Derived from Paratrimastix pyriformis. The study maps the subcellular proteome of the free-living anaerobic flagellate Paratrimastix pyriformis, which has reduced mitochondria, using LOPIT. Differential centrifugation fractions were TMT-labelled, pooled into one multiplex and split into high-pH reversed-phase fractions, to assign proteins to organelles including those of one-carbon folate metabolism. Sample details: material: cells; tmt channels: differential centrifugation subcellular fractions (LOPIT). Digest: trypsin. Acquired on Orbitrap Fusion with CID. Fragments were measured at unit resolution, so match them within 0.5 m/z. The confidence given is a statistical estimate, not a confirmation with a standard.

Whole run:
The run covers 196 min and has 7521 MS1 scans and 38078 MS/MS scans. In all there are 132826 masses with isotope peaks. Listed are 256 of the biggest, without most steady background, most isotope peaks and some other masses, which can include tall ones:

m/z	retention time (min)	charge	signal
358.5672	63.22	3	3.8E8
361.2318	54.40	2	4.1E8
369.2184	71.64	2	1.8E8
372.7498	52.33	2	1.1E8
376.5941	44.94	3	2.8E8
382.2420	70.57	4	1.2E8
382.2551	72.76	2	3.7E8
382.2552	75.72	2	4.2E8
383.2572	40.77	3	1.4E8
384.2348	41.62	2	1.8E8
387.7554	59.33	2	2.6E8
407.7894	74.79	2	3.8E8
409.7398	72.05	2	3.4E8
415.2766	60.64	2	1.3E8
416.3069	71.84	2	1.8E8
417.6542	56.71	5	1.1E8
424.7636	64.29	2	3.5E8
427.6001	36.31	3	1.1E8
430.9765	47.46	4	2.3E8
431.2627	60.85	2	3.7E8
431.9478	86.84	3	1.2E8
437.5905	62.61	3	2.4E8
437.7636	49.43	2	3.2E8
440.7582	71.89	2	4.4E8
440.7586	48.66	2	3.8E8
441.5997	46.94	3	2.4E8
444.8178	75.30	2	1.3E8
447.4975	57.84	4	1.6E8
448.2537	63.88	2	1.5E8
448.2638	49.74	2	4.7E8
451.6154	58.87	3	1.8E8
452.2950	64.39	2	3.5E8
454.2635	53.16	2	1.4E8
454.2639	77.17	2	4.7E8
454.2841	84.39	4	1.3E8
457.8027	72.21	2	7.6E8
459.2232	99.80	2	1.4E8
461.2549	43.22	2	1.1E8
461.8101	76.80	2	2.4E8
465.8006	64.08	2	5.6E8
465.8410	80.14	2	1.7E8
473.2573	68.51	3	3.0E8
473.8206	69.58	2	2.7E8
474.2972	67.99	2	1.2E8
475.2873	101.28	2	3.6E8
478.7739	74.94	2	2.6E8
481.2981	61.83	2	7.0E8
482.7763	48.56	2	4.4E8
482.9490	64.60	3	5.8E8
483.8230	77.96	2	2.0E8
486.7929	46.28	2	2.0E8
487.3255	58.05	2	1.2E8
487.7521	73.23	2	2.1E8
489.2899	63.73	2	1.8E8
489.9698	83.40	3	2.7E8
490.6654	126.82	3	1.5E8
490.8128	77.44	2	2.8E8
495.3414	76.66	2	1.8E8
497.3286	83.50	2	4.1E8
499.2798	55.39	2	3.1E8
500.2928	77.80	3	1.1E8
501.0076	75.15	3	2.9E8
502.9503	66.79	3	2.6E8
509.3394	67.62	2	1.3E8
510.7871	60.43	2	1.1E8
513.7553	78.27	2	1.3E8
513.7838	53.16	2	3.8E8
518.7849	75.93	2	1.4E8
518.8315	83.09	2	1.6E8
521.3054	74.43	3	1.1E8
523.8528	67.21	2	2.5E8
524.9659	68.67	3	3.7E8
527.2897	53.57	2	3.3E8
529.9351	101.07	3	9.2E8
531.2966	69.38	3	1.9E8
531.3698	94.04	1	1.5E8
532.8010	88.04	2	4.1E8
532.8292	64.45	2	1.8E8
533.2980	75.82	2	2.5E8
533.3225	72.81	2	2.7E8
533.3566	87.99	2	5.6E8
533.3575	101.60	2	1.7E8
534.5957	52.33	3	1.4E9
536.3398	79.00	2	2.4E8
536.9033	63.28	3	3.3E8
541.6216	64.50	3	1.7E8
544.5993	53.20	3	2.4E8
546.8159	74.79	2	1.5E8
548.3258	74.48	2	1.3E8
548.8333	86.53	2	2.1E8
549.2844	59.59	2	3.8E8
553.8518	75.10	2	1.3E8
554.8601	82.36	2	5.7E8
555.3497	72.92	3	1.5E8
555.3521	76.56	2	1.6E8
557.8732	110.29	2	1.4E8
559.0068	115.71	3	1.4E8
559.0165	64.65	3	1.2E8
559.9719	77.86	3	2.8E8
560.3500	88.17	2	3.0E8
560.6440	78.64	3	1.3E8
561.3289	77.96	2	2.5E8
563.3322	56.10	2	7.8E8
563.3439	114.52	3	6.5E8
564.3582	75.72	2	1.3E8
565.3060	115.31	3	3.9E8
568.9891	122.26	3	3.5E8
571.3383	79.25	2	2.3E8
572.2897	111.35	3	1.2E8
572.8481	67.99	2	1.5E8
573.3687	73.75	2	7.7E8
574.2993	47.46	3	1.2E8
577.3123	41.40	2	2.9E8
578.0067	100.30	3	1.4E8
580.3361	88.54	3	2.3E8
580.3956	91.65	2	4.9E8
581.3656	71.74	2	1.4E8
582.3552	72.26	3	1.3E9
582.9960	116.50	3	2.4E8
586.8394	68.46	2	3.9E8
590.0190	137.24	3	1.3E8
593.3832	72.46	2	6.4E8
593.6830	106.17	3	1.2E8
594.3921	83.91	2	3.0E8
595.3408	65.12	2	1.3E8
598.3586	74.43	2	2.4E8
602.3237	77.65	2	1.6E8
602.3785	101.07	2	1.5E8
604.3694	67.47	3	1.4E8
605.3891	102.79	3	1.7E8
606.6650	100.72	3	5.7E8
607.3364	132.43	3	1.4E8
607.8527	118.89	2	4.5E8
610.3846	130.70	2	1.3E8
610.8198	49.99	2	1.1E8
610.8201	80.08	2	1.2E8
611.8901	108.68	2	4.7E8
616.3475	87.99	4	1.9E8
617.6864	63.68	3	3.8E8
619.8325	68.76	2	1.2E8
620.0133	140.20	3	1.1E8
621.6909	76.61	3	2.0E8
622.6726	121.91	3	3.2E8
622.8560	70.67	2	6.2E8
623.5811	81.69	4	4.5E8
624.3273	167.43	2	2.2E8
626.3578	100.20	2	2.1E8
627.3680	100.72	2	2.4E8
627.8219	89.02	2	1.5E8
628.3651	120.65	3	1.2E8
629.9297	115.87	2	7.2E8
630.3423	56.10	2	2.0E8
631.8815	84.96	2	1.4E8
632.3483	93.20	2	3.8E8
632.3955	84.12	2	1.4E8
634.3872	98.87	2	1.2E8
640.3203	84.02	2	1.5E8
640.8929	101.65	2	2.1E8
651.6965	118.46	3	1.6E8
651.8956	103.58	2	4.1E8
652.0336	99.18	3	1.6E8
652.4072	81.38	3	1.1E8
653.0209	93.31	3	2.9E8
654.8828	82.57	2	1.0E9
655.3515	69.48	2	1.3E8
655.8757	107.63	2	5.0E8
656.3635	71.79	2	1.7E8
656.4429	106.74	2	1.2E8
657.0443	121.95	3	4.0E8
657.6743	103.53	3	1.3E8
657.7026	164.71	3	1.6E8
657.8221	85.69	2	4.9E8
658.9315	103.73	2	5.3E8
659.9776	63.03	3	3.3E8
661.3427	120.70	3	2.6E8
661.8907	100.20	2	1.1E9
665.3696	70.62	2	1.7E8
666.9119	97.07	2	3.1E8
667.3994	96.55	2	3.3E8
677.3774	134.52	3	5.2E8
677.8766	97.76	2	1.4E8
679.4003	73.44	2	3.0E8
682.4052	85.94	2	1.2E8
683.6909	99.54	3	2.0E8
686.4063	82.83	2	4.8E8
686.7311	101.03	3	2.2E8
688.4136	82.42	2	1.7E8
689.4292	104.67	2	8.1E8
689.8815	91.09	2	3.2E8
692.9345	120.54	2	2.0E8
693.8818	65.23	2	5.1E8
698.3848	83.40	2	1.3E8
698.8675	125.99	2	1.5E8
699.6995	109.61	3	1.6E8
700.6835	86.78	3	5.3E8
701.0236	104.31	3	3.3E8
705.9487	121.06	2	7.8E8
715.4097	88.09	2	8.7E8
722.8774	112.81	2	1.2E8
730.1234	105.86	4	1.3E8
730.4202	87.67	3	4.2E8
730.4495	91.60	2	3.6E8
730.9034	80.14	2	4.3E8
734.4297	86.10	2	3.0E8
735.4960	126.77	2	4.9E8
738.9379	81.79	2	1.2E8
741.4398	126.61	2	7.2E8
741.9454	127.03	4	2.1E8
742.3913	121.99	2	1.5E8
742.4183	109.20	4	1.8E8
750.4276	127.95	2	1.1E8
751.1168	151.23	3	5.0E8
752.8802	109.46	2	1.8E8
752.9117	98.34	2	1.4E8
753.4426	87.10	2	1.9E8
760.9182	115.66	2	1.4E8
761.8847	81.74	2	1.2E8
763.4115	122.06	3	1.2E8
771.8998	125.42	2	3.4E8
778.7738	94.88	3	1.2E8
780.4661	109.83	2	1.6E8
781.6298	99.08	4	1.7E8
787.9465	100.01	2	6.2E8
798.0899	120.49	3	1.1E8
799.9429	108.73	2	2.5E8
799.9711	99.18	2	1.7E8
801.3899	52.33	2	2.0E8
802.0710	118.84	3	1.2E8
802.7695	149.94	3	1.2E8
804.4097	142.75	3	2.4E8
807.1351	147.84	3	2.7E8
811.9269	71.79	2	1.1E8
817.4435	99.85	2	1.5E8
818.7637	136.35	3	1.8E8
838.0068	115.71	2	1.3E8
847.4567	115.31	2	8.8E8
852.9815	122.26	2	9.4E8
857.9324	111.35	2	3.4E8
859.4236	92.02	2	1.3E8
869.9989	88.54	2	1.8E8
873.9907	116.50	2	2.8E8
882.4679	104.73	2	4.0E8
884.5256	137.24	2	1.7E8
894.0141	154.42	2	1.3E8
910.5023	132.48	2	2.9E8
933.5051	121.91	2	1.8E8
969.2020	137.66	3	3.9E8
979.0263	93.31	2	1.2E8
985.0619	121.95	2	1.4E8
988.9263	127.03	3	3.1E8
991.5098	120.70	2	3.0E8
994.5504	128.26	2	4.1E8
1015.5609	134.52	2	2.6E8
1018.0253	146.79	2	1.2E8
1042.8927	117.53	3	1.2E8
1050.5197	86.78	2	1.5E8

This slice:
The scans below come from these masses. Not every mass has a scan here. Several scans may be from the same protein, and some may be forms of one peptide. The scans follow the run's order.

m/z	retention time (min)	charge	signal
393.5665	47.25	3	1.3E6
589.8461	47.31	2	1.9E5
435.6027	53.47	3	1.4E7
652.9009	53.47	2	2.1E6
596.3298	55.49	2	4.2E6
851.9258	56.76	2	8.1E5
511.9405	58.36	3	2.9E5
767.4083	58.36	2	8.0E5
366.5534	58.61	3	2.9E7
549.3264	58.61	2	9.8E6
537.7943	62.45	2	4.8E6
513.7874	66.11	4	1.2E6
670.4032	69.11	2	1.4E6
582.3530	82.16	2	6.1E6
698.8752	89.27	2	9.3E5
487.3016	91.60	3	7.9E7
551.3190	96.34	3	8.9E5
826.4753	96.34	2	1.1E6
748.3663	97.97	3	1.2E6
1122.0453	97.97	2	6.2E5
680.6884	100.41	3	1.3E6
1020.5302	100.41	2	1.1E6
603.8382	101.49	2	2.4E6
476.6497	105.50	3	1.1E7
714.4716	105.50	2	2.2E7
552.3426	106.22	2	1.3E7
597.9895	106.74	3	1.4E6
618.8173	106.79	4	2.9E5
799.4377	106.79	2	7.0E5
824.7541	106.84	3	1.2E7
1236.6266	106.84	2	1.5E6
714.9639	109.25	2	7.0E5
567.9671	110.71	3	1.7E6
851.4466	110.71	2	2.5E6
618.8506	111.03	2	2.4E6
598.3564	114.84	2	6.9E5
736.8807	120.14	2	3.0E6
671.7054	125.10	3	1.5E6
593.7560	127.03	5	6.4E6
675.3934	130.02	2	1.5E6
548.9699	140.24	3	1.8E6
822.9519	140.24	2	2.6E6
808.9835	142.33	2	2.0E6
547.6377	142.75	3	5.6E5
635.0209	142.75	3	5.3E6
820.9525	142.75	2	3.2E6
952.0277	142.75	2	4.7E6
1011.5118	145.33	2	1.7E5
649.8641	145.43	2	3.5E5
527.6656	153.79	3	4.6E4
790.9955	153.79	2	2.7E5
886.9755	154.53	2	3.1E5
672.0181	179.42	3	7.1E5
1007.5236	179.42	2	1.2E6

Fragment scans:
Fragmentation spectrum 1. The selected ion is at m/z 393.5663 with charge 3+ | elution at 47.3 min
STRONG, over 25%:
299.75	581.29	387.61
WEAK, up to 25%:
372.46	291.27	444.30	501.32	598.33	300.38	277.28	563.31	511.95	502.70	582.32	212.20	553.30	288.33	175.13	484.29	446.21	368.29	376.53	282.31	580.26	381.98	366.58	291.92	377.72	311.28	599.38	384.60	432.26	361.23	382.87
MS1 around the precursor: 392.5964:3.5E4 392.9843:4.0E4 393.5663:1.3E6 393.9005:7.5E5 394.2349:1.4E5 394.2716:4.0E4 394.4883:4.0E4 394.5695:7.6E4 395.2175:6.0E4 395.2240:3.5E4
Assignment: (tmt)-VDHPNVIR
Chance of being right: 99%
Source protein: Protein kinase domain-containing protein (PAPYR_2854, A0ABQ8UP79)
Ions assigned:
175.13 y1
288.33 y2
291.27 b3^2+ or y5-NH3^2+
299.75 y5^2+
368.29 y6^2+
387.61 precursor-H2O^3+
444.30 b2
446.21 b6^2+
484.29 y4-NH3
501.32 y4
553.30 a3
563.31 b3-H2O
581.29 b3
582.32 b3 isotope
598.33 y5
599.38 y5 isotope

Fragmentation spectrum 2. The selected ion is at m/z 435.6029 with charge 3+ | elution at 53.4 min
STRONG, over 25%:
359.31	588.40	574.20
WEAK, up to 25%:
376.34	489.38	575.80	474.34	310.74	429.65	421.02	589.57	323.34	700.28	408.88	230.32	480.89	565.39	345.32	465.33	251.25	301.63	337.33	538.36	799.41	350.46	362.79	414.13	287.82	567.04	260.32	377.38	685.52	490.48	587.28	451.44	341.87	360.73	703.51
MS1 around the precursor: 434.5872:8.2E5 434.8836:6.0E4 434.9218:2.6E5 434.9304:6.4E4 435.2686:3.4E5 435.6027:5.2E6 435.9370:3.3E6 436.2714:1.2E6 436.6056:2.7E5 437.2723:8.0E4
Assignment: (tmt)-DRTDVLK(tmt)
Chance of being right: 99%
Source protein: Phospholipase B-like (PAPYR_3662, A0ABQ8UPQ3)
Ions assigned:
251.25 b2^2+
345.32 b1
359.31 b4^2+
376.34 y1
377.38 y1 isotope
408.88 b5^2+
465.33 b6^2+
480.89 y6^2+
489.38 y2
490.48 y2 isotope
574.20 a3
588.40 y3
589.57 y3 isotope
703.51 y4

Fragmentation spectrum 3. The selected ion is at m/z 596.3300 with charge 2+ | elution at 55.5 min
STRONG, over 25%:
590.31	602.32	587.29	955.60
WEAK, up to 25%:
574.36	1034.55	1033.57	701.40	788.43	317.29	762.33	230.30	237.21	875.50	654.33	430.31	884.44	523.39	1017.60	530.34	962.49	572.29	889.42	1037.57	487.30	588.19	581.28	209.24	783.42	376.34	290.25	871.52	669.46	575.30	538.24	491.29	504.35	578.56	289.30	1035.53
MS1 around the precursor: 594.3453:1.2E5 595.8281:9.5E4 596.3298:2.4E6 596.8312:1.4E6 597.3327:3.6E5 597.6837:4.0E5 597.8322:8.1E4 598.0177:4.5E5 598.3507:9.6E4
Assignment: (tmt)-SLGDVSTQR
Chance of being right: 99%
Source protein: G domain-containing protein (PAPYR_382, A0ABQ8UYD6)
Ions assigned:
237.21 y4-H2O^2+
289.30 a1
317.29 b1
430.31 b2
487.30 b3
491.29 y4
572.29 y5-H2O
574.36 a4
587.29 precursor-H2O^2+
590.31 y5
602.32 b4
701.40 b5
762.33 y7
788.43 b6
871.52 b7-H2O
875.50 y8
889.42 b7
1017.60 b8

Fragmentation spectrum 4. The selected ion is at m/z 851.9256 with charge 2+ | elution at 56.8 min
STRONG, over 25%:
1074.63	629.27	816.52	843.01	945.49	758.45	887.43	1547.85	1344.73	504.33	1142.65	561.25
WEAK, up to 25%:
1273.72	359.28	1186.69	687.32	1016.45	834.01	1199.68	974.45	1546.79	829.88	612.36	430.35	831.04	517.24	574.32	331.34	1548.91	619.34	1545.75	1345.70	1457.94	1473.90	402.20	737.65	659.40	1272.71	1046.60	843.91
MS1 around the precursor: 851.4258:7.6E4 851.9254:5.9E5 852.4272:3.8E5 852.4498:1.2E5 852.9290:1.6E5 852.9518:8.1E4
Assignment: (tmt)-EASGLEEEPTGQAR
Chance of being right: 99%
Source protein: Macro domain-containing protein (PAPYR_3210, A0ABQ8UR79)
Ions assigned:
331.34 a1
359.28 b1
402.20 a2
430.35 b2
517.24 b3
574.32 b4
612.36 y6-NH3
629.27 y6
659.40 a5
687.32 b5
758.45 y7
816.52 b6
843.01 precursor-H2O^2+
887.43 y8
945.49 b7
1016.45 y9
1046.60 a8
1074.63 b8
1186.69 y11
1272.71 b10
1273.72 y12
1344.73 y13
1345.70 y13 isotope
1457.94 b12

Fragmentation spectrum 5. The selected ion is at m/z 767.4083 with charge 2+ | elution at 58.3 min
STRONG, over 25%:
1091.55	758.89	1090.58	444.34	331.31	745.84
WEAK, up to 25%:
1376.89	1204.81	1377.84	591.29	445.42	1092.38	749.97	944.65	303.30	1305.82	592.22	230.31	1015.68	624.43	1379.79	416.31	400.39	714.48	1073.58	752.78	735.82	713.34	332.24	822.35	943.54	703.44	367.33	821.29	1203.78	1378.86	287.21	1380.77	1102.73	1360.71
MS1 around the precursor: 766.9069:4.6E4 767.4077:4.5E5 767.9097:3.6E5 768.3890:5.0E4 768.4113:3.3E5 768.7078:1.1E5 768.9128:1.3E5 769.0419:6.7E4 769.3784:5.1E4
Assignment: (tmt)-TLPTATEASGSNR
Chance of being right: 90%
Source protein: Uncharacterized protein (PAPYR_3567, A0ABQ8UN03)
Ions assigned:
287.21 y6-H2O^2+
303.30 a1
331.31 b1
416.31 a2
444.34 b2
445.42 b2 isotope
591.29 y6
624.43 b4-H2O
703.44 y7-NH3
713.34 b5
821.29 y8
943.54 b7
1073.58 y11-NH3 or a9
1090.58 y11
1203.78 y12

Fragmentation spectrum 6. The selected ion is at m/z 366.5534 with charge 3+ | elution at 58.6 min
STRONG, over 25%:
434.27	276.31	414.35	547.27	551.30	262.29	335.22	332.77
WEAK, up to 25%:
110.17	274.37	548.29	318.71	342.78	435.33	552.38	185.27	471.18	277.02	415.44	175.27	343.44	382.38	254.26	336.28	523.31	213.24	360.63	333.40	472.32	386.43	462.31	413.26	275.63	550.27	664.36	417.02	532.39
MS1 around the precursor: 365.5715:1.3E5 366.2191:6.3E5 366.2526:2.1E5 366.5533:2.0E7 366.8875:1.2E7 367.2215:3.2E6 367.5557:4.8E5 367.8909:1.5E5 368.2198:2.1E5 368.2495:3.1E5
Assignment: (tmt)-LAHLVC(cam)R
Chance of being right: 99%
Source protein: Ribosomal protein L15 (PAPYR_7334, A0ABQ8UDB3)
Ions assigned:
110.17 imm(H)
175.27 y1
274.37 y4^2+
276.31 b3^2+
332.77 b4^2+
335.22 y2
342.78 y5^2+
343.44 b1
382.38 b5^2+
386.43 a2
414.35 b2
415.44 b2 isotope
434.27 y3
435.33 y3 isotope
523.31 a3
547.27 y4
548.29 y4 isotope
551.30 b3
552.38 b3 isotope

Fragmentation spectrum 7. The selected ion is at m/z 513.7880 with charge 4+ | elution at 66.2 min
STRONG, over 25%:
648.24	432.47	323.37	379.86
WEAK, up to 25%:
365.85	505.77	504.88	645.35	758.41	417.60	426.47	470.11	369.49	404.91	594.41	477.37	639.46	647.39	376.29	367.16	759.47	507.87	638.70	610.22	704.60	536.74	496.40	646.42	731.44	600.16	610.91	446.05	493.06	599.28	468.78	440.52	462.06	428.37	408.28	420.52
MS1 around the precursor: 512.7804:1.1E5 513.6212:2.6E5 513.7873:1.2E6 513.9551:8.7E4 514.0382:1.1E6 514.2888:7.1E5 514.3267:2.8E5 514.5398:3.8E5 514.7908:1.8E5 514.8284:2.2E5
Assignment: (tmt)-HYDIPLNHPSTATK(tmt)
Chance of being right: 99%
Source protein: Phospholipase B-like (PAPYR_3662, A0ABQ8UPQ3)
Ions assigned:
323.37 b3^2+
367.16 b1
376.29 y1
379.86 b4^2+
417.60 y6^2+
432.47 y10^3+
470.11 y11^3+
477.37 y2
645.35 b3
646.42 b3 isotope
648.24 y10^2+
704.60 y11^2+
758.41 b4
759.47 b4 isotope

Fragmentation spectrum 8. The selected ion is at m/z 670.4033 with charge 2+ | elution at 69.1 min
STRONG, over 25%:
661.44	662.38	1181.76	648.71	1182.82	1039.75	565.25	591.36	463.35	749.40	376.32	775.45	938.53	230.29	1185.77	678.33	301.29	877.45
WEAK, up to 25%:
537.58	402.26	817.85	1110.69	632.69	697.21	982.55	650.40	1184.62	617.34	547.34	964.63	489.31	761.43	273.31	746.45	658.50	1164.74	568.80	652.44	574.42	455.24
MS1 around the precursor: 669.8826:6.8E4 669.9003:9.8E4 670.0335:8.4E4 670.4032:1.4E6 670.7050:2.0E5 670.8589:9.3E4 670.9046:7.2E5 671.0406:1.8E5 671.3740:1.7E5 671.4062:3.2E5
Assignment: (tmt)-ATYLAQSK(tmt)
Chance of being right: 99%
Source protein: G domain-containing protein (PAPYR_382, A0ABQ8UYD6)
Ions assigned:
273.31 a1
301.29 b1
376.32 y1
402.26 b2
463.35 y2
547.34 b3-H2O
565.25 b3
574.42 y3-NH3
591.36 y3
650.40 a4
661.44 precursor-H2O^2+
662.38 y4
678.33 b4
749.40 b5
775.45 y5
877.45 b6
938.53 y6
964.63 b7
1039.75 y7

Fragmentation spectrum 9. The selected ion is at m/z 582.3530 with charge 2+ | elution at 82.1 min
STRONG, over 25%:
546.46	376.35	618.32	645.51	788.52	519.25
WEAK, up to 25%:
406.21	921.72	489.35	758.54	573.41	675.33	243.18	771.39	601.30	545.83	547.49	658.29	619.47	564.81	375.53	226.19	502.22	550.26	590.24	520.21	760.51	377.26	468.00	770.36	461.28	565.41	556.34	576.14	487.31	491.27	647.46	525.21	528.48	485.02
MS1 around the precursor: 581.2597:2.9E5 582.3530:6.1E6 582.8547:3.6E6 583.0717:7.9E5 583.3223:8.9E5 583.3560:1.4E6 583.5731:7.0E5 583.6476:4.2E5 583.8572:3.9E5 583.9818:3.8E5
Assignment: NQYLVGIK(tmt)
Chance of being right: 99%
Source protein: Ribosomal protein L15 (PAPYR_7334, A0ABQ8UDB3)
Ions assigned:
226.19 b2-NH3
243.18 b2
376.35 y1
377.26 y1 isotope
406.21 b3
461.28 y6^2+
489.35 y2
502.22 b4-NH3
519.25 b4
520.21 b4 isotope
546.46 y3
547.49 y3 isotope
573.41 precursor-H2O^2+
601.30 b5-NH3
618.32 b5
619.47 b5 isotope
645.51 y4
658.29 b6-NH3
675.33 b6
758.54 y5
760.51 a7
770.36 b7-H2O
771.39 b7-NH3
788.52 b7
921.72 y6

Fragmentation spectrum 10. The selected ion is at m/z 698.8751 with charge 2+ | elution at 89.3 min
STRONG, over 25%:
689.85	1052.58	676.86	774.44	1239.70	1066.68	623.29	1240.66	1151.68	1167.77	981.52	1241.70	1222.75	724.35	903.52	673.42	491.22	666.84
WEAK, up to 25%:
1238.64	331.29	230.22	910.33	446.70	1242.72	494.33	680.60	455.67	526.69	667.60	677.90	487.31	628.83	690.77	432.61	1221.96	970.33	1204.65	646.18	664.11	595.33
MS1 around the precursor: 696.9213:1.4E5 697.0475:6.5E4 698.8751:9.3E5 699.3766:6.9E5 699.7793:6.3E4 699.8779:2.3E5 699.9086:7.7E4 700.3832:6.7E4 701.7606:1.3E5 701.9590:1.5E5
Assignment: (tmt)-TYETWAAVAR
Chance of being right: 99%
Source protein: Uncharacterized protein (PAPYR_3383, A0ABQ8UQ05)
Ions assigned:
331.29 b1
487.31 y5
494.33 b2
595.33 a3
623.29 b3
673.42 y6
689.85 precursor-H2O^2+
724.35 b4
774.44 y7
903.52 y8
981.52 b6
1052.58 b7
1066.68 y9
1151.68 b8
1204.65 b9-H2O
1222.75 b9

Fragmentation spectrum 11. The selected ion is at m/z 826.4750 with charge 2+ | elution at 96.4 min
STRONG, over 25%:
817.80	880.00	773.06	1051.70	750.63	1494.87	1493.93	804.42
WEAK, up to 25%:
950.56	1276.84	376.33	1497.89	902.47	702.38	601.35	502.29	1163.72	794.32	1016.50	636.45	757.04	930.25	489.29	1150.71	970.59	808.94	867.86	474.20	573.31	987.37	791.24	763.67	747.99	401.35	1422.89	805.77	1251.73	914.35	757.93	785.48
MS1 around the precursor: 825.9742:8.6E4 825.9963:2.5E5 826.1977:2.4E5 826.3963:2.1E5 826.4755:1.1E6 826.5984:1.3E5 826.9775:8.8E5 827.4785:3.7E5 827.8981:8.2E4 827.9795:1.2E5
Assignment: (tmt)-GNTVTAENFLK(tmt)
Chance of being right: 99%
Source protein: Vacuolar-processing enzyme (PAPYR_4863, A0ABQ8UKG9)
Ions assigned:
376.33 y1
401.35 b2
474.20 a3
489.29 y2
502.29 b3
573.31 a4
601.35 b4
636.45 y3
702.38 b5
750.63 y4
817.80 precursor-H2O^2+
902.47 b7
950.56 y6
1016.50 b8
1051.70 y7
1150.71 y8
1163.72 b9
1251.73 y9

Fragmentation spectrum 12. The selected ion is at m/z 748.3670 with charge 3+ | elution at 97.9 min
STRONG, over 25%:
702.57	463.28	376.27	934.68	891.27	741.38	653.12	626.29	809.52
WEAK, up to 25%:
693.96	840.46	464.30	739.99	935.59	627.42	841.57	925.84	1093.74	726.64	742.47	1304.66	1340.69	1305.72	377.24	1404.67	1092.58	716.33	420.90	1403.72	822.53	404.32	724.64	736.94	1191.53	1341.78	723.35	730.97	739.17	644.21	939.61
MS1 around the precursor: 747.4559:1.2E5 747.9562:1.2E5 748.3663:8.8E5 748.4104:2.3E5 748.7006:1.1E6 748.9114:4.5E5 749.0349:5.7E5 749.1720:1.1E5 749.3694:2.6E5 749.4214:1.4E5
Assignment: YNSGSYNNQYLVVDYSK(tmt)
Chance of being right: 90%
Source protein: Phospholipase B-like (PAPYR_3662, A0ABQ8UPQ3)
Ions assigned:
376.27 y1
377.24 y1 isotope
420.90 y5^2+
463.28 y2
464.30 y2 isotope
626.29 y3
627.42 y3 isotope
653.12 b11^2+
702.57 b12^2+
723.35 y4-H2O
741.38 y4
742.47 y4 isotope
809.52 b14^2+
822.53 y5-H2O
840.46 y5
891.27 b15^2+
934.68 b16^2+
939.61 y6
1191.53 b10
1304.66 b11
1305.72 b11 isotope
1403.72 b12

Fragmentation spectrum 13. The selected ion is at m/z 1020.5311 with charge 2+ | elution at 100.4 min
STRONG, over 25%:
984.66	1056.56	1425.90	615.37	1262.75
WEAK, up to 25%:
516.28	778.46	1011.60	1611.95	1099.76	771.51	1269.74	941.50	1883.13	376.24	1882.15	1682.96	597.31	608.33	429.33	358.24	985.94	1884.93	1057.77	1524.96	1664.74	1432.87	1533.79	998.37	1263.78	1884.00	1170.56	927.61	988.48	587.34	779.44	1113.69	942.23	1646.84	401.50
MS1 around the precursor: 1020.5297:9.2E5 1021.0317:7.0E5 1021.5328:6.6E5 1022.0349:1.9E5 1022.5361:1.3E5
Assignment: (tmt)-QASVYYDGGVYTMK(tmt)
Chance of being right: 99%
Source protein: Phospholipase B-like (PAPYR_3662, A0ABQ8UPQ3)
Ions assigned:
358.24 b1
376.24 y1
401.50 a2
429.33 b2
516.28 b3
587.34 a4
597.31 b4-H2O
608.33 y3
615.37 b4
771.51 y4
778.46 b5
779.44 b5 isotope
927.61 y6
941.50 b6
984.66 y7
1011.60 precursor-H2O^2+
1056.56 b7
1099.76 y8
1113.69 b8
1170.56 b9
1262.75 y9
1263.78 y9 isotope
1269.74 b10
1425.90 y10
1432.87 b11
1524.96 y11
1533.79 b12
1611.95 y12
1646.84 b13-H2O
1682.96 y13

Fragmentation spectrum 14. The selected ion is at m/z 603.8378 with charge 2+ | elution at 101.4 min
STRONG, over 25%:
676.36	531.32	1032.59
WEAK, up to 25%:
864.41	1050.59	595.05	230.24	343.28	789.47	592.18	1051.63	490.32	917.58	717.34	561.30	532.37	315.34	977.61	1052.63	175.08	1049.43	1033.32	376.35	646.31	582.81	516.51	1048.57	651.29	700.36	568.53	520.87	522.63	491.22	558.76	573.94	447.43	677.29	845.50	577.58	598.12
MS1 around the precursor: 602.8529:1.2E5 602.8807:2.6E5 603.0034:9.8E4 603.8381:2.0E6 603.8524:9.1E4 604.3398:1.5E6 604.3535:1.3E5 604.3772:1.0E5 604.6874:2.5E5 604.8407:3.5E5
Assignment: (tmt)-LFADLQDR
Chance of being right: 99%
Source protein: U-box domain-containing protein (PAPYR_1326, A0ABQ8USN4)
Ions assigned:
175.08 y1
315.34 a1
343.28 b1
490.32 b2
491.22 b2 isotope
531.32 y4
532.37 y4 isotope
561.30 b3
595.05 precursor-H2O^2+
646.31 y5
676.36 b4
677.29 b4 isotope
700.36 y6-NH3
717.34 y6
789.47 b5
864.41 y7
917.58 b6
1032.59 b7

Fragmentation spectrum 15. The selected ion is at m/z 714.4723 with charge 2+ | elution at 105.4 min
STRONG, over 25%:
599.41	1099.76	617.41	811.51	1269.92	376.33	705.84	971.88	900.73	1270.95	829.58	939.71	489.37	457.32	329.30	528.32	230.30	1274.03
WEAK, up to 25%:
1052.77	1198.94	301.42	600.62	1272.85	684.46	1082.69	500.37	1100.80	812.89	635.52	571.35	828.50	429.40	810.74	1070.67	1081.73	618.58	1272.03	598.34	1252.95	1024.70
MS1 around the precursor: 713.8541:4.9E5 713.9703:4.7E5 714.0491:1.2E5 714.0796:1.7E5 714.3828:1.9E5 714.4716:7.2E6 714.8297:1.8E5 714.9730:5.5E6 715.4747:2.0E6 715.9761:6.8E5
Assignment: (tmt)-VQAALVQLK(tmt)
Chance of being right: 99%
Source protein: G domain-containing protein (PAPYR_382, A0ABQ8UYD6)
Ions assigned:
301.42 a1
329.30 b1
376.33 y1
429.40 a2
457.32 b2
489.37 y2
500.37 a3
528.32 b3
571.35 a4
599.41 b4 or y3-H2O
617.41 y3
618.58 y3 isotope
684.46 a5
705.84 precursor-H2O^2+
811.51 b6
829.58 y5
900.73 y6
939.71 b7
971.88 y7
1024.70 a8
1052.77 b8
1081.73 y8-H2O
1082.69 y8-NH3
1099.76 y8
1100.80 y8 isotope

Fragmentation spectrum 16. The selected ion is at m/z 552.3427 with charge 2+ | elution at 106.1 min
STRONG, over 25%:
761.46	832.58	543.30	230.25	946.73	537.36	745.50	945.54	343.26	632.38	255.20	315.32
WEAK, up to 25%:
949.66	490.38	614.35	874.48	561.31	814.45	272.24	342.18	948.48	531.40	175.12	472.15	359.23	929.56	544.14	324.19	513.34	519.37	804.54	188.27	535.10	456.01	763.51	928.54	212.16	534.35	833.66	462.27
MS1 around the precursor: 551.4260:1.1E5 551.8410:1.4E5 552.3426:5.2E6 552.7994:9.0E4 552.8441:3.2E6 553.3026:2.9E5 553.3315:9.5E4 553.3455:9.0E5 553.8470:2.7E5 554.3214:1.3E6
Assignment: (tmt)-IFAALSPR
Chance of being right: 99%
Source protein: Phosphatidate cytidylyltransferase (PAPYR_3751, A0ABQ8UPR3)
Ions assigned:
175.12 y1
255.20 y2-NH3
272.24 y2
315.32 a1
342.18 y3-NH3
343.26 b1
359.23 y3
462.27 a2
490.38 b2
561.31 b3
614.35 y6
632.38 b4
745.50 b5
761.46 y7
804.54 a6
814.45 b6-H2O
832.58 b6
833.66 b6 isotope
929.56 b7

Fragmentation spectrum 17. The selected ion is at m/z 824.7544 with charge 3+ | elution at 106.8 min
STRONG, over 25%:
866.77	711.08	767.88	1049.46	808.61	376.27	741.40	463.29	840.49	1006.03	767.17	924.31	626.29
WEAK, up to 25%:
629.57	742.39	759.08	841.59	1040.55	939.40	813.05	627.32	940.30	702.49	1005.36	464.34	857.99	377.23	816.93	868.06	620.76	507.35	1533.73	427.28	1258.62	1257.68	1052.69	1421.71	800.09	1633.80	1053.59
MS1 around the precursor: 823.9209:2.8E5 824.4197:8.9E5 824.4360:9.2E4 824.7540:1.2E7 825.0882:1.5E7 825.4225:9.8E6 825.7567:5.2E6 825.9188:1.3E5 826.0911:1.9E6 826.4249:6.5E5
Compared with scan 12, the neutral mass is about 229.16 Da heavier. Recurring here: scan 12's y1, y2, y3, y4, y5 and y6. Shifted by that mass, divided by the ion's charge: that scan's b11 to 1533.73, b12^2+ to 816.93, b14^2+ to 924.31, b15^2+ to 1005.36, b16^2+ to 1049.46.
Assignment: (tmt)-YNSGSYNNQYLVVDYSK(tmt)
Chance of being right: 99%
Source protein: Phospholipase B-like (PAPYR_3662, A0ABQ8UPQ3)
Ions assigned:
376.27 y1
377.23 y1 isotope
463.29 y2
464.34 y2 isotope
507.35 b2
626.29 y3
627.32 y3 isotope
629.57 b9^2+
711.08 b10^2+
741.40 y4
742.39 y4 isotope
767.17 b11^2+
816.93 b12^2+
840.49 y5
841.59 y5 isotope
866.77 b13^2+
868.06 y12^2+
924.31 b14^2+
939.40 y6
940.30 y6 isotope
1005.36 b15^2+
1040.55 y16^2+
1049.46 b16^2+
1052.69 y7
1257.68 b9
1533.73 b11

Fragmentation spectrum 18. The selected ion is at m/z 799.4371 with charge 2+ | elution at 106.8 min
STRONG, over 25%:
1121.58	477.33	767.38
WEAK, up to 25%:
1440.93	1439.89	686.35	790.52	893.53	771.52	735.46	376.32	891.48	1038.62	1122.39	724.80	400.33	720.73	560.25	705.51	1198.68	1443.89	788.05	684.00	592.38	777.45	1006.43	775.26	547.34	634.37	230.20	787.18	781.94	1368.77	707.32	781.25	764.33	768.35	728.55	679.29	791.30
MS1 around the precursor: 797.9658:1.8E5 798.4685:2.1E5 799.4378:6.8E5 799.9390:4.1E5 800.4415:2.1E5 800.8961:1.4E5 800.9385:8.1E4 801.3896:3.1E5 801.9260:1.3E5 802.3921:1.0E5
Assignment: (tmt)-GLC(cam)FGEIDTK(tmt)
Chance of being right: 99%
Source protein: Phospholipase B-like (PAPYR_3662, A0ABQ8UPQ3)
Ions assigned:
376.32 y1
400.33 b2
477.33 y2
560.25 b3
592.38 y3
679.29 a4
705.51 y4
707.32 b4
764.33 b5
790.52 precursor-H2O^2+
891.48 y6
893.53 b6
1006.43 b7
1038.62 y7
1121.58 b8
1122.39 b8 isotope
1198.68 y8

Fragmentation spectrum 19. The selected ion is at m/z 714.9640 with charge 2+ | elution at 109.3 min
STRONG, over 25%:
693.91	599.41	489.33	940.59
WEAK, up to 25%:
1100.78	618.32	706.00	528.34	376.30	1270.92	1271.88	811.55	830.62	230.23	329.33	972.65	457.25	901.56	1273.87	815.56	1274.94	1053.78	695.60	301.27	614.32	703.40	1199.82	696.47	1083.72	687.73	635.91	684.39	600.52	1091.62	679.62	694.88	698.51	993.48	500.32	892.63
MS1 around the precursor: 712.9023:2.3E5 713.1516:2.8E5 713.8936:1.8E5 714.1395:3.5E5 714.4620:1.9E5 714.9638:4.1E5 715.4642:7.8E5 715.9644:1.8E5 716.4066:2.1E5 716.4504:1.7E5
Against scan 15, this peptide measures about 0.98 Da heavier. Recurring here: scan 15's b1, b2, b3, b6, y1 and y2.
Assignment: (tmt)-VQAALVQ(deam)LK(tmt)
Chance of being right: 99%
Source protein: G domain-containing protein (PAPYR_382, A0ABQ8UYD6)
Ions assigned:
301.27 a1
329.33 b1
376.30 y1
457.25 b2
489.33 y2
500.32 a3
528.34 b3
599.41 b4
600.52 b4 isotope
618.32 y3
684.39 a5
706.00 precursor-H2O^2+
811.55 b6
830.62 y5
901.56 y6
940.59 b7
972.65 y7
1053.78 b8
1083.72 y8-NH3
1100.78 y8

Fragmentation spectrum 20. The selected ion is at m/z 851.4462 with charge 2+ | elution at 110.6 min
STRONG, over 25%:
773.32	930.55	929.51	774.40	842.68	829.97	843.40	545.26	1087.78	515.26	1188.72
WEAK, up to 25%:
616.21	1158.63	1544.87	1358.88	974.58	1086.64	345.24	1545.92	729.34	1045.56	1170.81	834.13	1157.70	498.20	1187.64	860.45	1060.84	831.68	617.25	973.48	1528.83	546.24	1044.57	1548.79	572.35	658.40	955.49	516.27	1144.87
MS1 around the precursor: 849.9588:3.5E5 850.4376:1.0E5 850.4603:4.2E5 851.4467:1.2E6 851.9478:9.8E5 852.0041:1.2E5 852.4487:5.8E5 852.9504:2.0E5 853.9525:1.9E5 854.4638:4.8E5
Assignment: (tmt)-DAELDSLLTPNER
Chance of being right: 99%
Source protein: G domain-containing protein (PAPYR_382, A0ABQ8UYD6)
Ions assigned:
345.24 b1
498.20 y4-NH3
515.26 y4
516.27 y4 isotope
545.26 b3
546.24 b3 isotope
616.21 y5
617.25 y5 isotope
658.40 b4
729.34 y6
773.32 b5
774.40 b5 isotope
842.68 precursor-H2O^2+
843.40 precursor-NH3^2+
860.45 b6
929.51 y8
955.49 b7-H2O
973.48 b7
1044.57 y9
1086.64 b8
1157.70 y10
1187.64 b9

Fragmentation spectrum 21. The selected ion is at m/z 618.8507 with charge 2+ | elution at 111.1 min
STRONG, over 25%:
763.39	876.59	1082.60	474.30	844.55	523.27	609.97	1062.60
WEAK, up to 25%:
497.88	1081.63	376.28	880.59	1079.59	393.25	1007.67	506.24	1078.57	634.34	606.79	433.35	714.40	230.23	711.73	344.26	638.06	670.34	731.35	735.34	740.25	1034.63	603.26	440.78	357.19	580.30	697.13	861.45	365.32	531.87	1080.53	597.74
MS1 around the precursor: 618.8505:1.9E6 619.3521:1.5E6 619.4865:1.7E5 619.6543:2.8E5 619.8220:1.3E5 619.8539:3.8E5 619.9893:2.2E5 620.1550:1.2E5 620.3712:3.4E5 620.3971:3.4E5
Assignment: (tmt)-YLQELWR
Chance of being right: 99%
Source protein: Ribosomal protein L15 (PAPYR_7334, A0ABQ8UDB3)
Ions assigned:
344.26 y2-NH3
365.32 a1
393.25 b1
474.30 y3
506.24 b2
603.26 y4
609.97 precursor-H2O^2+
634.34 b3
714.40 y5-NH3
731.35 y5
763.39 b4
844.55 y6
876.59 b5
1034.63 a6
1062.60 b6

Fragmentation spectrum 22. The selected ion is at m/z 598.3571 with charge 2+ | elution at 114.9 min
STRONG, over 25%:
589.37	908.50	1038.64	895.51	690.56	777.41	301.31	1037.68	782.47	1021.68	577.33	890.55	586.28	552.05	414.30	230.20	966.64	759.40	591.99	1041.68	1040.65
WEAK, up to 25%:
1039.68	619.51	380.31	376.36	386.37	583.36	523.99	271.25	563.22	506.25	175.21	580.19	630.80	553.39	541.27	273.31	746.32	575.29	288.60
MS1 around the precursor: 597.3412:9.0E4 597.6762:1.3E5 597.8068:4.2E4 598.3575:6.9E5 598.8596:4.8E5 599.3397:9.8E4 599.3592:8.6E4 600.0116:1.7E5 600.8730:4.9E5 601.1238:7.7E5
Assignment: (tmt)-AIYLSMLR
Chance of being right: 99%
Source protein: Uncharacterized protein (PAPYR_8975, A0ABQ8U9G1)
Ions assigned:
175.21 y1
271.25 y2-NH3
273.31 a1
301.31 b1
386.37 a2
414.30 b2
506.25 y4
577.33 b3
589.37 precursor-H2O^2+
619.51 y5
690.56 b4
759.40 b5-H2O
777.41 b5
782.47 y6
890.55 b6-H2O
895.51 y7
908.50 b6
1021.68 b7

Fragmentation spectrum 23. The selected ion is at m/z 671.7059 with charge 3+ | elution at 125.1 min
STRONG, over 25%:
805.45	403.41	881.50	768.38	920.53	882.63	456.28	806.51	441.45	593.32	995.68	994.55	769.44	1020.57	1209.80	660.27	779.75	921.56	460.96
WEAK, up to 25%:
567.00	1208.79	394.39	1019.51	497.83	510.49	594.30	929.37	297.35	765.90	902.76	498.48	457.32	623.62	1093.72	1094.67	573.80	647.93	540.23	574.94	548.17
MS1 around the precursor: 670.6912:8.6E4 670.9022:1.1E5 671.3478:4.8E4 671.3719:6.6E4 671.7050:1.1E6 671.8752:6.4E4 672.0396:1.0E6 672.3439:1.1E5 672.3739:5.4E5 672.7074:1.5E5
Assignment: (tmt)-FYEVILVDPN(deam)HPAIR
Chance of being right: 98%
Source protein: Ribosomal protein L15 (PAPYR_7334, A0ABQ8UDB3)
Ions assigned:
297.35 y5^2+
403.41 y7^2+
441.45 b5^2+
456.28 y4
457.32 y4 isotope
460.96 y8^2+
497.83 b6^2+
510.49 y9^2+
540.23 b2
567.00 y10^2+
593.32 y5
594.30 y5 isotope
623.62 y11^2+
768.38 b4
769.44 b4 isotope
779.75 b11^2+
805.45 y7
806.51 y7 isotope
881.50 b5
882.63 b5 isotope
994.55 b6
1019.51 y9
1093.72 b7
1208.79 b8

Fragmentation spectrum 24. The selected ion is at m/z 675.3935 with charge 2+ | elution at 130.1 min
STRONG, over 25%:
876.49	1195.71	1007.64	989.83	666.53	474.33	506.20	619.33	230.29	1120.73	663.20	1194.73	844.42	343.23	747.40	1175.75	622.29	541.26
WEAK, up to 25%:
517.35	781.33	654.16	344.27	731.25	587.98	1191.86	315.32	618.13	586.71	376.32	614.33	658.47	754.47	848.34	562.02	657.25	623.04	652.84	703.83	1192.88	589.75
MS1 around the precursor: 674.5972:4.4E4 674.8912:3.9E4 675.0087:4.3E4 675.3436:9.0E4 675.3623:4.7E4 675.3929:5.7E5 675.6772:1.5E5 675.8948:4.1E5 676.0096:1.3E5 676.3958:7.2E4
Compared with scan 21, the neutral mass is about 113.09 Da heavier. The peaks in common include scan 21's y3, y5 and y6. Moved by the same mass: that scan's b1 to 506.20 (b2 here), b2 to 619.33 (b3 here), b3 to 747.40 (b4 here), b4 to 876.49 (b5 here), b6 to 1175.75 (b7 here).
Assignment: (tmt)-LYLQELWR
Chance of being right: 99%
Source protein: Ribosomal protein L15 (PAPYR_7334, A0ABQ8UDB3)
Ions assigned:
315.32 a1
343.23 b1
474.33 y3
506.20 b2
619.33 b3
666.53 precursor-H2O^2+
731.25 y5
747.40 b4
844.42 y6
876.49 b5
1007.64 y7
1175.75 b7

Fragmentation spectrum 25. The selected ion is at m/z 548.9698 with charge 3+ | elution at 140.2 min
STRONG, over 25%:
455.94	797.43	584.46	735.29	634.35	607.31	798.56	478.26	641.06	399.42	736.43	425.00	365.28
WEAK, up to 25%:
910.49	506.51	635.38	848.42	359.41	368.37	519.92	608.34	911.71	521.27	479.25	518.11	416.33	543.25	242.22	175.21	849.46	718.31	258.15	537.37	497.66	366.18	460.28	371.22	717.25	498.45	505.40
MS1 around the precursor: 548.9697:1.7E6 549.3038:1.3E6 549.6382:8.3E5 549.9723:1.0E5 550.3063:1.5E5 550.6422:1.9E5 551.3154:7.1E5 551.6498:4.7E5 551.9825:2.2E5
Assignment: (tmt)-GAYLYLQELW(kyn)R
Chance of being right: 90%
Source protein: Ribosomal protein L15 (PAPYR_7334, A0ABQ8UDB3)
Ions assigned:
175.21 y1
359.41 y5-H2O^2+
365.28 y2
366.18 y2 isotope
368.37 y5^2+
399.42 b5^2+
425.00 y6^2+
455.94 b6^2+
460.28 y3-H2O
478.26 y3
479.25 y3 isotope
506.51 y7^2+
519.92 b7^2+
521.27 b3
543.25 precursor-H2O^3+
584.46 b8^2+
607.31 y4
608.34 y4 isotope
634.35 b4
635.38 b4 isotope
641.06 b9^2+
717.25 y5-H2O
718.31 y5-NH3
735.29 y5
736.43 y5 isotope
797.43 b5
798.56 b5 isotope
848.42 y6
849.46 y6 isotope
910.49 b6

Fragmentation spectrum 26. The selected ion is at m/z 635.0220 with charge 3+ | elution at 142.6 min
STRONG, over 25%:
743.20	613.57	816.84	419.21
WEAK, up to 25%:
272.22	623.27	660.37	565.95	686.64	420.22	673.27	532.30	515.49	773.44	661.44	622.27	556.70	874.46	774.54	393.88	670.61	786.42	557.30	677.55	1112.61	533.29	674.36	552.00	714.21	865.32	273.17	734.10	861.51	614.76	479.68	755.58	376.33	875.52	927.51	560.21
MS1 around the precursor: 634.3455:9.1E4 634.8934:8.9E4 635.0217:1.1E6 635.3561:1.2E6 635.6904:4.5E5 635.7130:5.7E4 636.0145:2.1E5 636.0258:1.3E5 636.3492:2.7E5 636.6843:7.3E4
Assignment: (tmt)-NDTLLGDATIQLFPR
Chance of being right: 99%
Source protein: G domain-containing protein (PAPYR_382, A0ABQ8UYD6)
Ions assigned:
272.22 y2
419.21 y3
420.22 y3 isotope
479.68 b7^2+
515.49 b8^2+
532.30 y4
533.29 y4 isotope
560.21 b3
565.95 b9^2+
613.57 b10-H2O^2+
622.27 b10^2+
660.37 y5
661.44 y5 isotope
673.27 b4
674.36 b4 isotope
686.64 b11^2+
743.20 b12^2+
773.44 y6
786.42 b5
816.84 b13^2+
874.46 y7
875.52 y7 isotope
927.51 y8-H2O
1112.61 b9-H2O

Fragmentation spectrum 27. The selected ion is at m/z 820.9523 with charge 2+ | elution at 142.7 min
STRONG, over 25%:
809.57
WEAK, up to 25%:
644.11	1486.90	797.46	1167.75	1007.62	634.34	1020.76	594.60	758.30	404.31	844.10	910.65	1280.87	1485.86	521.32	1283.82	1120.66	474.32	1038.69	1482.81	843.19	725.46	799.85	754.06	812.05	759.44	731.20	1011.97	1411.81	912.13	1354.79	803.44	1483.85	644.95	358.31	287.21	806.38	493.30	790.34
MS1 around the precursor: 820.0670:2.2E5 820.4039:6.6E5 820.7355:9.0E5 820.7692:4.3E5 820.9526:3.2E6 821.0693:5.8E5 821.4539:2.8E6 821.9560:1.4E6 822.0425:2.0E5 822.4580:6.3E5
Compared with scan 25, this peptide measures about 4.00 Da lighter. Shared peaks include scan 25's b3, b4, b5 and b6. Shifted by that mass: scan 25's y3 to 474.32.
Assignment: (tmt)-GAYLYLQELWR
Chance of being right: 99%
Source protein: Ribosomal protein L15 (PAPYR_7334, A0ABQ8UDB3)
Ions assigned:
287.21 b1
358.31 b2
474.32 y3
493.30 a3
521.32 b3
634.34 b4
797.46 b5
812.05 precursor-H2O^2+
910.65 b6
1007.62 y7
1020.76 b7-H2O
1038.69 b7
1120.66 y8
1167.75 b8
1280.87 b9
1283.82 y9
1354.79 y10

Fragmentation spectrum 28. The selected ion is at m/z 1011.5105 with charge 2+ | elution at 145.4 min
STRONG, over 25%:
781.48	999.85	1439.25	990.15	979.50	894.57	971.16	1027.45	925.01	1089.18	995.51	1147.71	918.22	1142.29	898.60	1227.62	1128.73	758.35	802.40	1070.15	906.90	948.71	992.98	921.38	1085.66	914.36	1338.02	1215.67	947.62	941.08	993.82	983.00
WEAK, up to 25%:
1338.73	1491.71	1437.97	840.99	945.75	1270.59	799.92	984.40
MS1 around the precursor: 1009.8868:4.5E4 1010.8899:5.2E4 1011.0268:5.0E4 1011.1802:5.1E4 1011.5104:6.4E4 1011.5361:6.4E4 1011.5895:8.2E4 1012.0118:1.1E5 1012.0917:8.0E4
Assignment: (ac)-SELEQELQELHIADAVR
Chance of being right: 90%
Source protein: Uncharacterized protein (PAPYR_3383, A0ABQ8UQ05)
Ions assigned:
758.35 b6
781.48 y7
894.57 y8
1491.71 b12

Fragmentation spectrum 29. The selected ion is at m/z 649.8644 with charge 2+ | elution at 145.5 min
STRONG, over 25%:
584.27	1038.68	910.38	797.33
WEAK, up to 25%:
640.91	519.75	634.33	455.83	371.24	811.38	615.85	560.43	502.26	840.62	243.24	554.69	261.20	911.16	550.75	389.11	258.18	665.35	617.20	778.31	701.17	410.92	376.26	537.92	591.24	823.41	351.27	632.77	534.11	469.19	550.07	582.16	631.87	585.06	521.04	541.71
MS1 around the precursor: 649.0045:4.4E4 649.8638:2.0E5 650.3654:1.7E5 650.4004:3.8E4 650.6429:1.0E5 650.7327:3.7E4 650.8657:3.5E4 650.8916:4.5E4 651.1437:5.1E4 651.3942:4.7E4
Relative to scan 27, the neutral mass is about 342.18 Da lighter. The peaks in common include scan 27's b4, b5, b6 and b7. Moved by the same mass: scan 27's y7 to 665.35 (y5 here), y8 to 778.31 (y6 here).
Assignment: (tmt)-GAYLYLQEL
Chance of being right: 99%
Source protein: Ribosomal protein L15 (PAPYR_7334, A0ABQ8UDB3)
Ions assigned:
243.24 y2-H2O
261.20 y2
371.24 y3-H2O
389.11 y3
502.26 y4
634.33 b4
640.91 precursor-H2O^2+
665.35 y5
778.31 y6
797.33 b5
910.38 b6
1038.68 b7

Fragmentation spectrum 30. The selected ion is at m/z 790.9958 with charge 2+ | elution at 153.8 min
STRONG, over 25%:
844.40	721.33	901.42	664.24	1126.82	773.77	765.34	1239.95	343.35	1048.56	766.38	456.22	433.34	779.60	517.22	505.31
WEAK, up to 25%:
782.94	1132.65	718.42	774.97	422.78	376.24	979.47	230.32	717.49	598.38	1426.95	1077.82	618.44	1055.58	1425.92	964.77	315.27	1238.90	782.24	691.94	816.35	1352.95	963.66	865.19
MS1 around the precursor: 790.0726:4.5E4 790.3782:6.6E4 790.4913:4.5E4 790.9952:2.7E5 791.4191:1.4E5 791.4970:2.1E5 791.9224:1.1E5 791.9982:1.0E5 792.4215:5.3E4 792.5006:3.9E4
Assignment: (tmt)-IIFNVFLEK(tmt)
Chance of being right: 99%
Source protein: Macro domain-containing protein (PAPYR_3210, A0ABQ8UR79)
Ions assigned:
315.27 a1
343.35 b1
376.24 y1
456.22 b2
505.31 y2
618.44 y3
717.49 b4
765.34 y4
782.24 precursor-H2O^2+
816.35 b5
963.66 b6
1238.90 y8

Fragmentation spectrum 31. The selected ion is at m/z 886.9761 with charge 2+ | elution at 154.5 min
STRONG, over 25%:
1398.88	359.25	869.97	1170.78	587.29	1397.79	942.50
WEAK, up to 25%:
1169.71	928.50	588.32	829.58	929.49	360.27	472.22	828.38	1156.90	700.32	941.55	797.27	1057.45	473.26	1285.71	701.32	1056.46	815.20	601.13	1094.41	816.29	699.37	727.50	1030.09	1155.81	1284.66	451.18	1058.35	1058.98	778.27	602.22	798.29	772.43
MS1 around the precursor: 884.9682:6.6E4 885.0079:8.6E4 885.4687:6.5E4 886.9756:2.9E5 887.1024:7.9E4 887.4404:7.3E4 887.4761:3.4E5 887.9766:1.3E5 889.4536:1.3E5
Assignment: (tmt)-EEENPAVGDNLK(tmt)
Chance of being right: 55%
Source protein: Uncharacterized protein (PAPYR_10833, A0ABQ8UA41), if the peptide is right
Ions assigned:
359.25 b1
360.27 b1 isotope
828.38 b5
928.50 y7-NH3
1156.90 y9
1170.78 b9
1284.66 b10
1285.71 y10
1397.79 b11

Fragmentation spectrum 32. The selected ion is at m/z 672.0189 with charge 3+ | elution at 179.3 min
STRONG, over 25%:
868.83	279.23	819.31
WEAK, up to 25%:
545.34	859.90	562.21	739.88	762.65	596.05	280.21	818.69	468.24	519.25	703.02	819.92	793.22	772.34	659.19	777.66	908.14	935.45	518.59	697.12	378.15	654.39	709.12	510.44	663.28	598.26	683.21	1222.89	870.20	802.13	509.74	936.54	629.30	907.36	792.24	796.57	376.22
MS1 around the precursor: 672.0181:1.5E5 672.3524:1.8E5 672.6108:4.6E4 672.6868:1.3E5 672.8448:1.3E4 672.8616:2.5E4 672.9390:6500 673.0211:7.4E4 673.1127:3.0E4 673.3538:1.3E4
Assignment: (tmt)-SVQDLYTADPFGLVPY
Chance of being right: 90%
Source protein: G domain-containing protein (PAPYR_382, A0ABQ8UYD6)
Ions assigned:
279.23 y2
378.15 y3
545.34 b8-H2O^2+
659.19 b4
762.65 b12^2+
772.34 b5
792.24 y7
819.31 b13^2+
859.90 b14-H2O^2+ or b14-NH3^2+
868.83 b14^2+
907.36 y8
935.45 b6
936.54 b6 isotope

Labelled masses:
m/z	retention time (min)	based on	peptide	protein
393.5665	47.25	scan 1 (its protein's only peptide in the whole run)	(tmt)-VDHPNVIR	Protein kinase domain-containing protein (A0ABQ8UP79) (rests on one peptide)
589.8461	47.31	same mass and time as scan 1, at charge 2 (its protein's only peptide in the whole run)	(tmt)-VDHPNVIR	Protein kinase domain-containing protein (A0ABQ8UP79) (rests on one peptide)
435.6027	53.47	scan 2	(tmt)-DRTDVLK(tmt)	Phospholipase B-like (A0ABQ8UPQ3)
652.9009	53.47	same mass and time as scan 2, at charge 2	(tmt)-DRTDVLK(tmt)	Phospholipase B-like (A0ABQ8UPQ3)
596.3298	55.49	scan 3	(tmt)-SLGDVSTQR	G domain-containing protein (A0ABQ8UYD6)
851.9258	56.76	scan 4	(tmt)-EASGLEEEPTGQAR	Macro domain-containing protein (A0ABQ8UR79)
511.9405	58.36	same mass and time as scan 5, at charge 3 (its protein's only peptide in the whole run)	(tmt)-TLPTATEASGSNR	Uncharacterized protein (A0ABQ8UN03) (rests on one peptide)
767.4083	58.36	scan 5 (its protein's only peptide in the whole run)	(tmt)-TLPTATEASGSNR	Uncharacterized protein (A0ABQ8UN03) (rests on one peptide)
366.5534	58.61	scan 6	(tmt)-LAHLVC(cam)R	Ribosomal protein L15 (A0ABQ8UDB3)
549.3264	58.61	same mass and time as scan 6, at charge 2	(tmt)-LAHLVC(cam)R	Ribosomal protein L15 (A0ABQ8UDB3)
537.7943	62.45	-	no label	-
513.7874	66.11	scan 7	(tmt)-HYDIPLNHPSTATK(tmt)	Phospholipase B-like (A0ABQ8UPQ3)
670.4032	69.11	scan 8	(tmt)-ATYLAQSK(tmt)	G domain-containing protein (A0ABQ8UYD6)
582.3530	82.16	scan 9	NQYLVGIK(tmt)	Ribosomal protein L15 (A0ABQ8UDB3)
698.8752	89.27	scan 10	(tmt)-TYETWAAVAR	Uncharacterized protein (A0ABQ8UQ05)
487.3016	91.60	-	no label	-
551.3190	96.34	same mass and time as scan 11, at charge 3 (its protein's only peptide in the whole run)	(tmt)-GNTVTAENFLK(tmt)	Vacuolar-processing enzyme (A0ABQ8UKG9) (rests on one peptide)
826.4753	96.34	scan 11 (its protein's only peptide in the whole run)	(tmt)-GNTVTAENFLK(tmt)	Vacuolar-processing enzyme (A0ABQ8UKG9) (rests on one peptide)
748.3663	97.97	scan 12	YNSGSYNNQYLVVDYSK(tmt)	Phospholipase B-like (A0ABQ8UPQ3)
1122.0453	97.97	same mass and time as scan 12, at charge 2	YNSGSYNNQYLVVDYSK(tmt)	Phospholipase B-like (A0ABQ8UPQ3)
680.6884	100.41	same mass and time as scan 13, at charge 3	(tmt)-QASVYYDGGVYTMK(tmt)	Phospholipase B-like (A0ABQ8UPQ3)
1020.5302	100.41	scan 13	(tmt)-QASVYYDGGVYTMK(tmt)	Phospholipase B-like (A0ABQ8UPQ3)
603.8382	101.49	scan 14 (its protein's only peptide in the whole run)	(tmt)-LFADLQDR	U-box domain-containing protein (A0ABQ8USN4) (rests on one peptide)
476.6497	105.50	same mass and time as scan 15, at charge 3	(tmt)-VQAALVQLK(tmt)	G domain-containing protein (A0ABQ8UYD6)
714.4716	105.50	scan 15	(tmt)-VQAALVQLK(tmt)	G domain-containing protein (A0ABQ8UYD6)
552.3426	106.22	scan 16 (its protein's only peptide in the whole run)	(tmt)-IFAALSPR	Phosphatidate cytidylyltransferase (A0ABQ8UPR3) (rests on one peptide)
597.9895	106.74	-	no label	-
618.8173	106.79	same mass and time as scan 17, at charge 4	(tmt)-YNSGSYNNQYLVVDYSK(tmt)	Phospholipase B-like (A0ABQ8UPQ3)
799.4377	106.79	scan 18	(tmt)-GLC(cam)FGEIDTK(tmt)	Phospholipase B-like (A0ABQ8UPQ3)
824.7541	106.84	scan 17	(tmt)-YNSGSYNNQYLVVDYSK(tmt)	Phospholipase B-like (A0ABQ8UPQ3)
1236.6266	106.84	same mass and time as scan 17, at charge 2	(tmt)-YNSGSYNNQYLVVDYSK(tmt)	Phospholipase B-like (A0ABQ8UPQ3)
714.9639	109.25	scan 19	(tmt)-VQAALVQ(deam)LK(tmt)	G domain-containing protein (A0ABQ8UYD6)
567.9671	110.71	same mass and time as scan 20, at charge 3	(tmt)-DAELDSLLTPNER	G domain-containing protein (A0ABQ8UYD6)
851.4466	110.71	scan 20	(tmt)-DAELDSLLTPNER	G domain-containing protein (A0ABQ8UYD6)
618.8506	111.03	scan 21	(tmt)-YLQELWR	Ribosomal protein L15 (A0ABQ8UDB3)
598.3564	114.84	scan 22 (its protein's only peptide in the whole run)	(tmt)-AIYLSMLR	Uncharacterized protein (A0ABQ8U9G1) (rests on one peptide)
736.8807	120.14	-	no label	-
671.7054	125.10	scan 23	(tmt)-FYEVILVDPN(deam)HPAIR	Ribosomal protein L15 (A0ABQ8UDB3)
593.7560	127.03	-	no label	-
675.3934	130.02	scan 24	(tmt)-LYLQELWR	Ribosomal protein L15 (A0ABQ8UDB3)
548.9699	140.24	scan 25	(tmt)-GAYLYLQELW(kyn)R	Ribosomal protein L15 (A0ABQ8UDB3)
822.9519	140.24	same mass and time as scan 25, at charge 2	(tmt)-GAYLYLQELW(kyn)R	Ribosomal protein L15 (A0ABQ8UDB3)
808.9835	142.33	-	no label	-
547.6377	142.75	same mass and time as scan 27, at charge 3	(tmt)-GAYLYLQELWR	Ribosomal protein L15 (A0ABQ8UDB3)
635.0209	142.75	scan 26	(tmt)-NDTLLGDATIQLFPR	G domain-containing protein (A0ABQ8UYD6)
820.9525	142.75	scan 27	(tmt)-GAYLYLQELWR	Ribosomal protein L15 (A0ABQ8UDB3)
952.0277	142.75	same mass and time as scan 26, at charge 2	(tmt)-NDTLLGDATIQLFPR	G domain-containing protein (A0ABQ8UYD6)
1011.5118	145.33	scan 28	(ac)-SELEQELQELHIADAVR	Uncharacterized protein (A0ABQ8UQ05)
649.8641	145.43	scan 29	(tmt)-GAYLYLQEL	Ribosomal protein L15 (A0ABQ8UDB3)
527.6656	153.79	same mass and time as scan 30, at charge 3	(tmt)-IIFNVFLEK(tmt)	Macro domain-containing protein (A0ABQ8UR79)
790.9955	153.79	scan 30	(tmt)-IIFNVFLEK(tmt)	Macro domain-containing protein (A0ABQ8UR79)
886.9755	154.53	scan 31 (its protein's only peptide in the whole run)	(tmt)-EEENPAVGDNLK(tmt) (uncertain)	Uncharacterized protein (A0ABQ8UA41), if the peptide is right (rests on one peptide)
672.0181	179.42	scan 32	(tmt)-SVQDLYTADPFGLVPY	G domain-containing protein (A0ABQ8UYD6)
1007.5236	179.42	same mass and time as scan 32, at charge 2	(tmt)-SVQDLYTADPFGLVPY	G domain-containing protein (A0ABQ8UYD6)

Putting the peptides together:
- Scans 2, 7, 12, 13, 17 and 18: 5 peptides of Phospholipase B-like (PAPYR_3662, A0ABQ8UPQ3). These scans cover residues 21-34, 240-253, 326-342, 375-381 and 483-492 of its 608 residues.
- Scans 3, 8, 15, 19, 20, 26 and 32: 6 peptides of G domain-containing protein (PAPYR_382, A0ABQ8UYD6). These scans cover residues 69-81, 85-100, 161-175, 338-346, 351-359 and 492-499 of its 507 residues.
- Scans 4 and 30: 2 peptides of Macro domain-containing protein (PAPYR_3210, A0ABQ8UR79). These scans cover residues 148-161 and 262-270 of its 289 residues.
- Scans 6, 9, 21, 23, 24, 25, 27 and 29: 7 peptides of Ribosomal protein L15 (PAPYR_7334, A0ABQ8UDB3). These scans cover residues 2-12, 74-80, 84-91 and 127-141 of its 202 residues.
- Scans 10 and 28: 2 peptides of Uncharacterized protein (PAPYR_3383, A0ABQ8UQ05). These scans cover residues 2-18 and 48-57 of its 176 residues.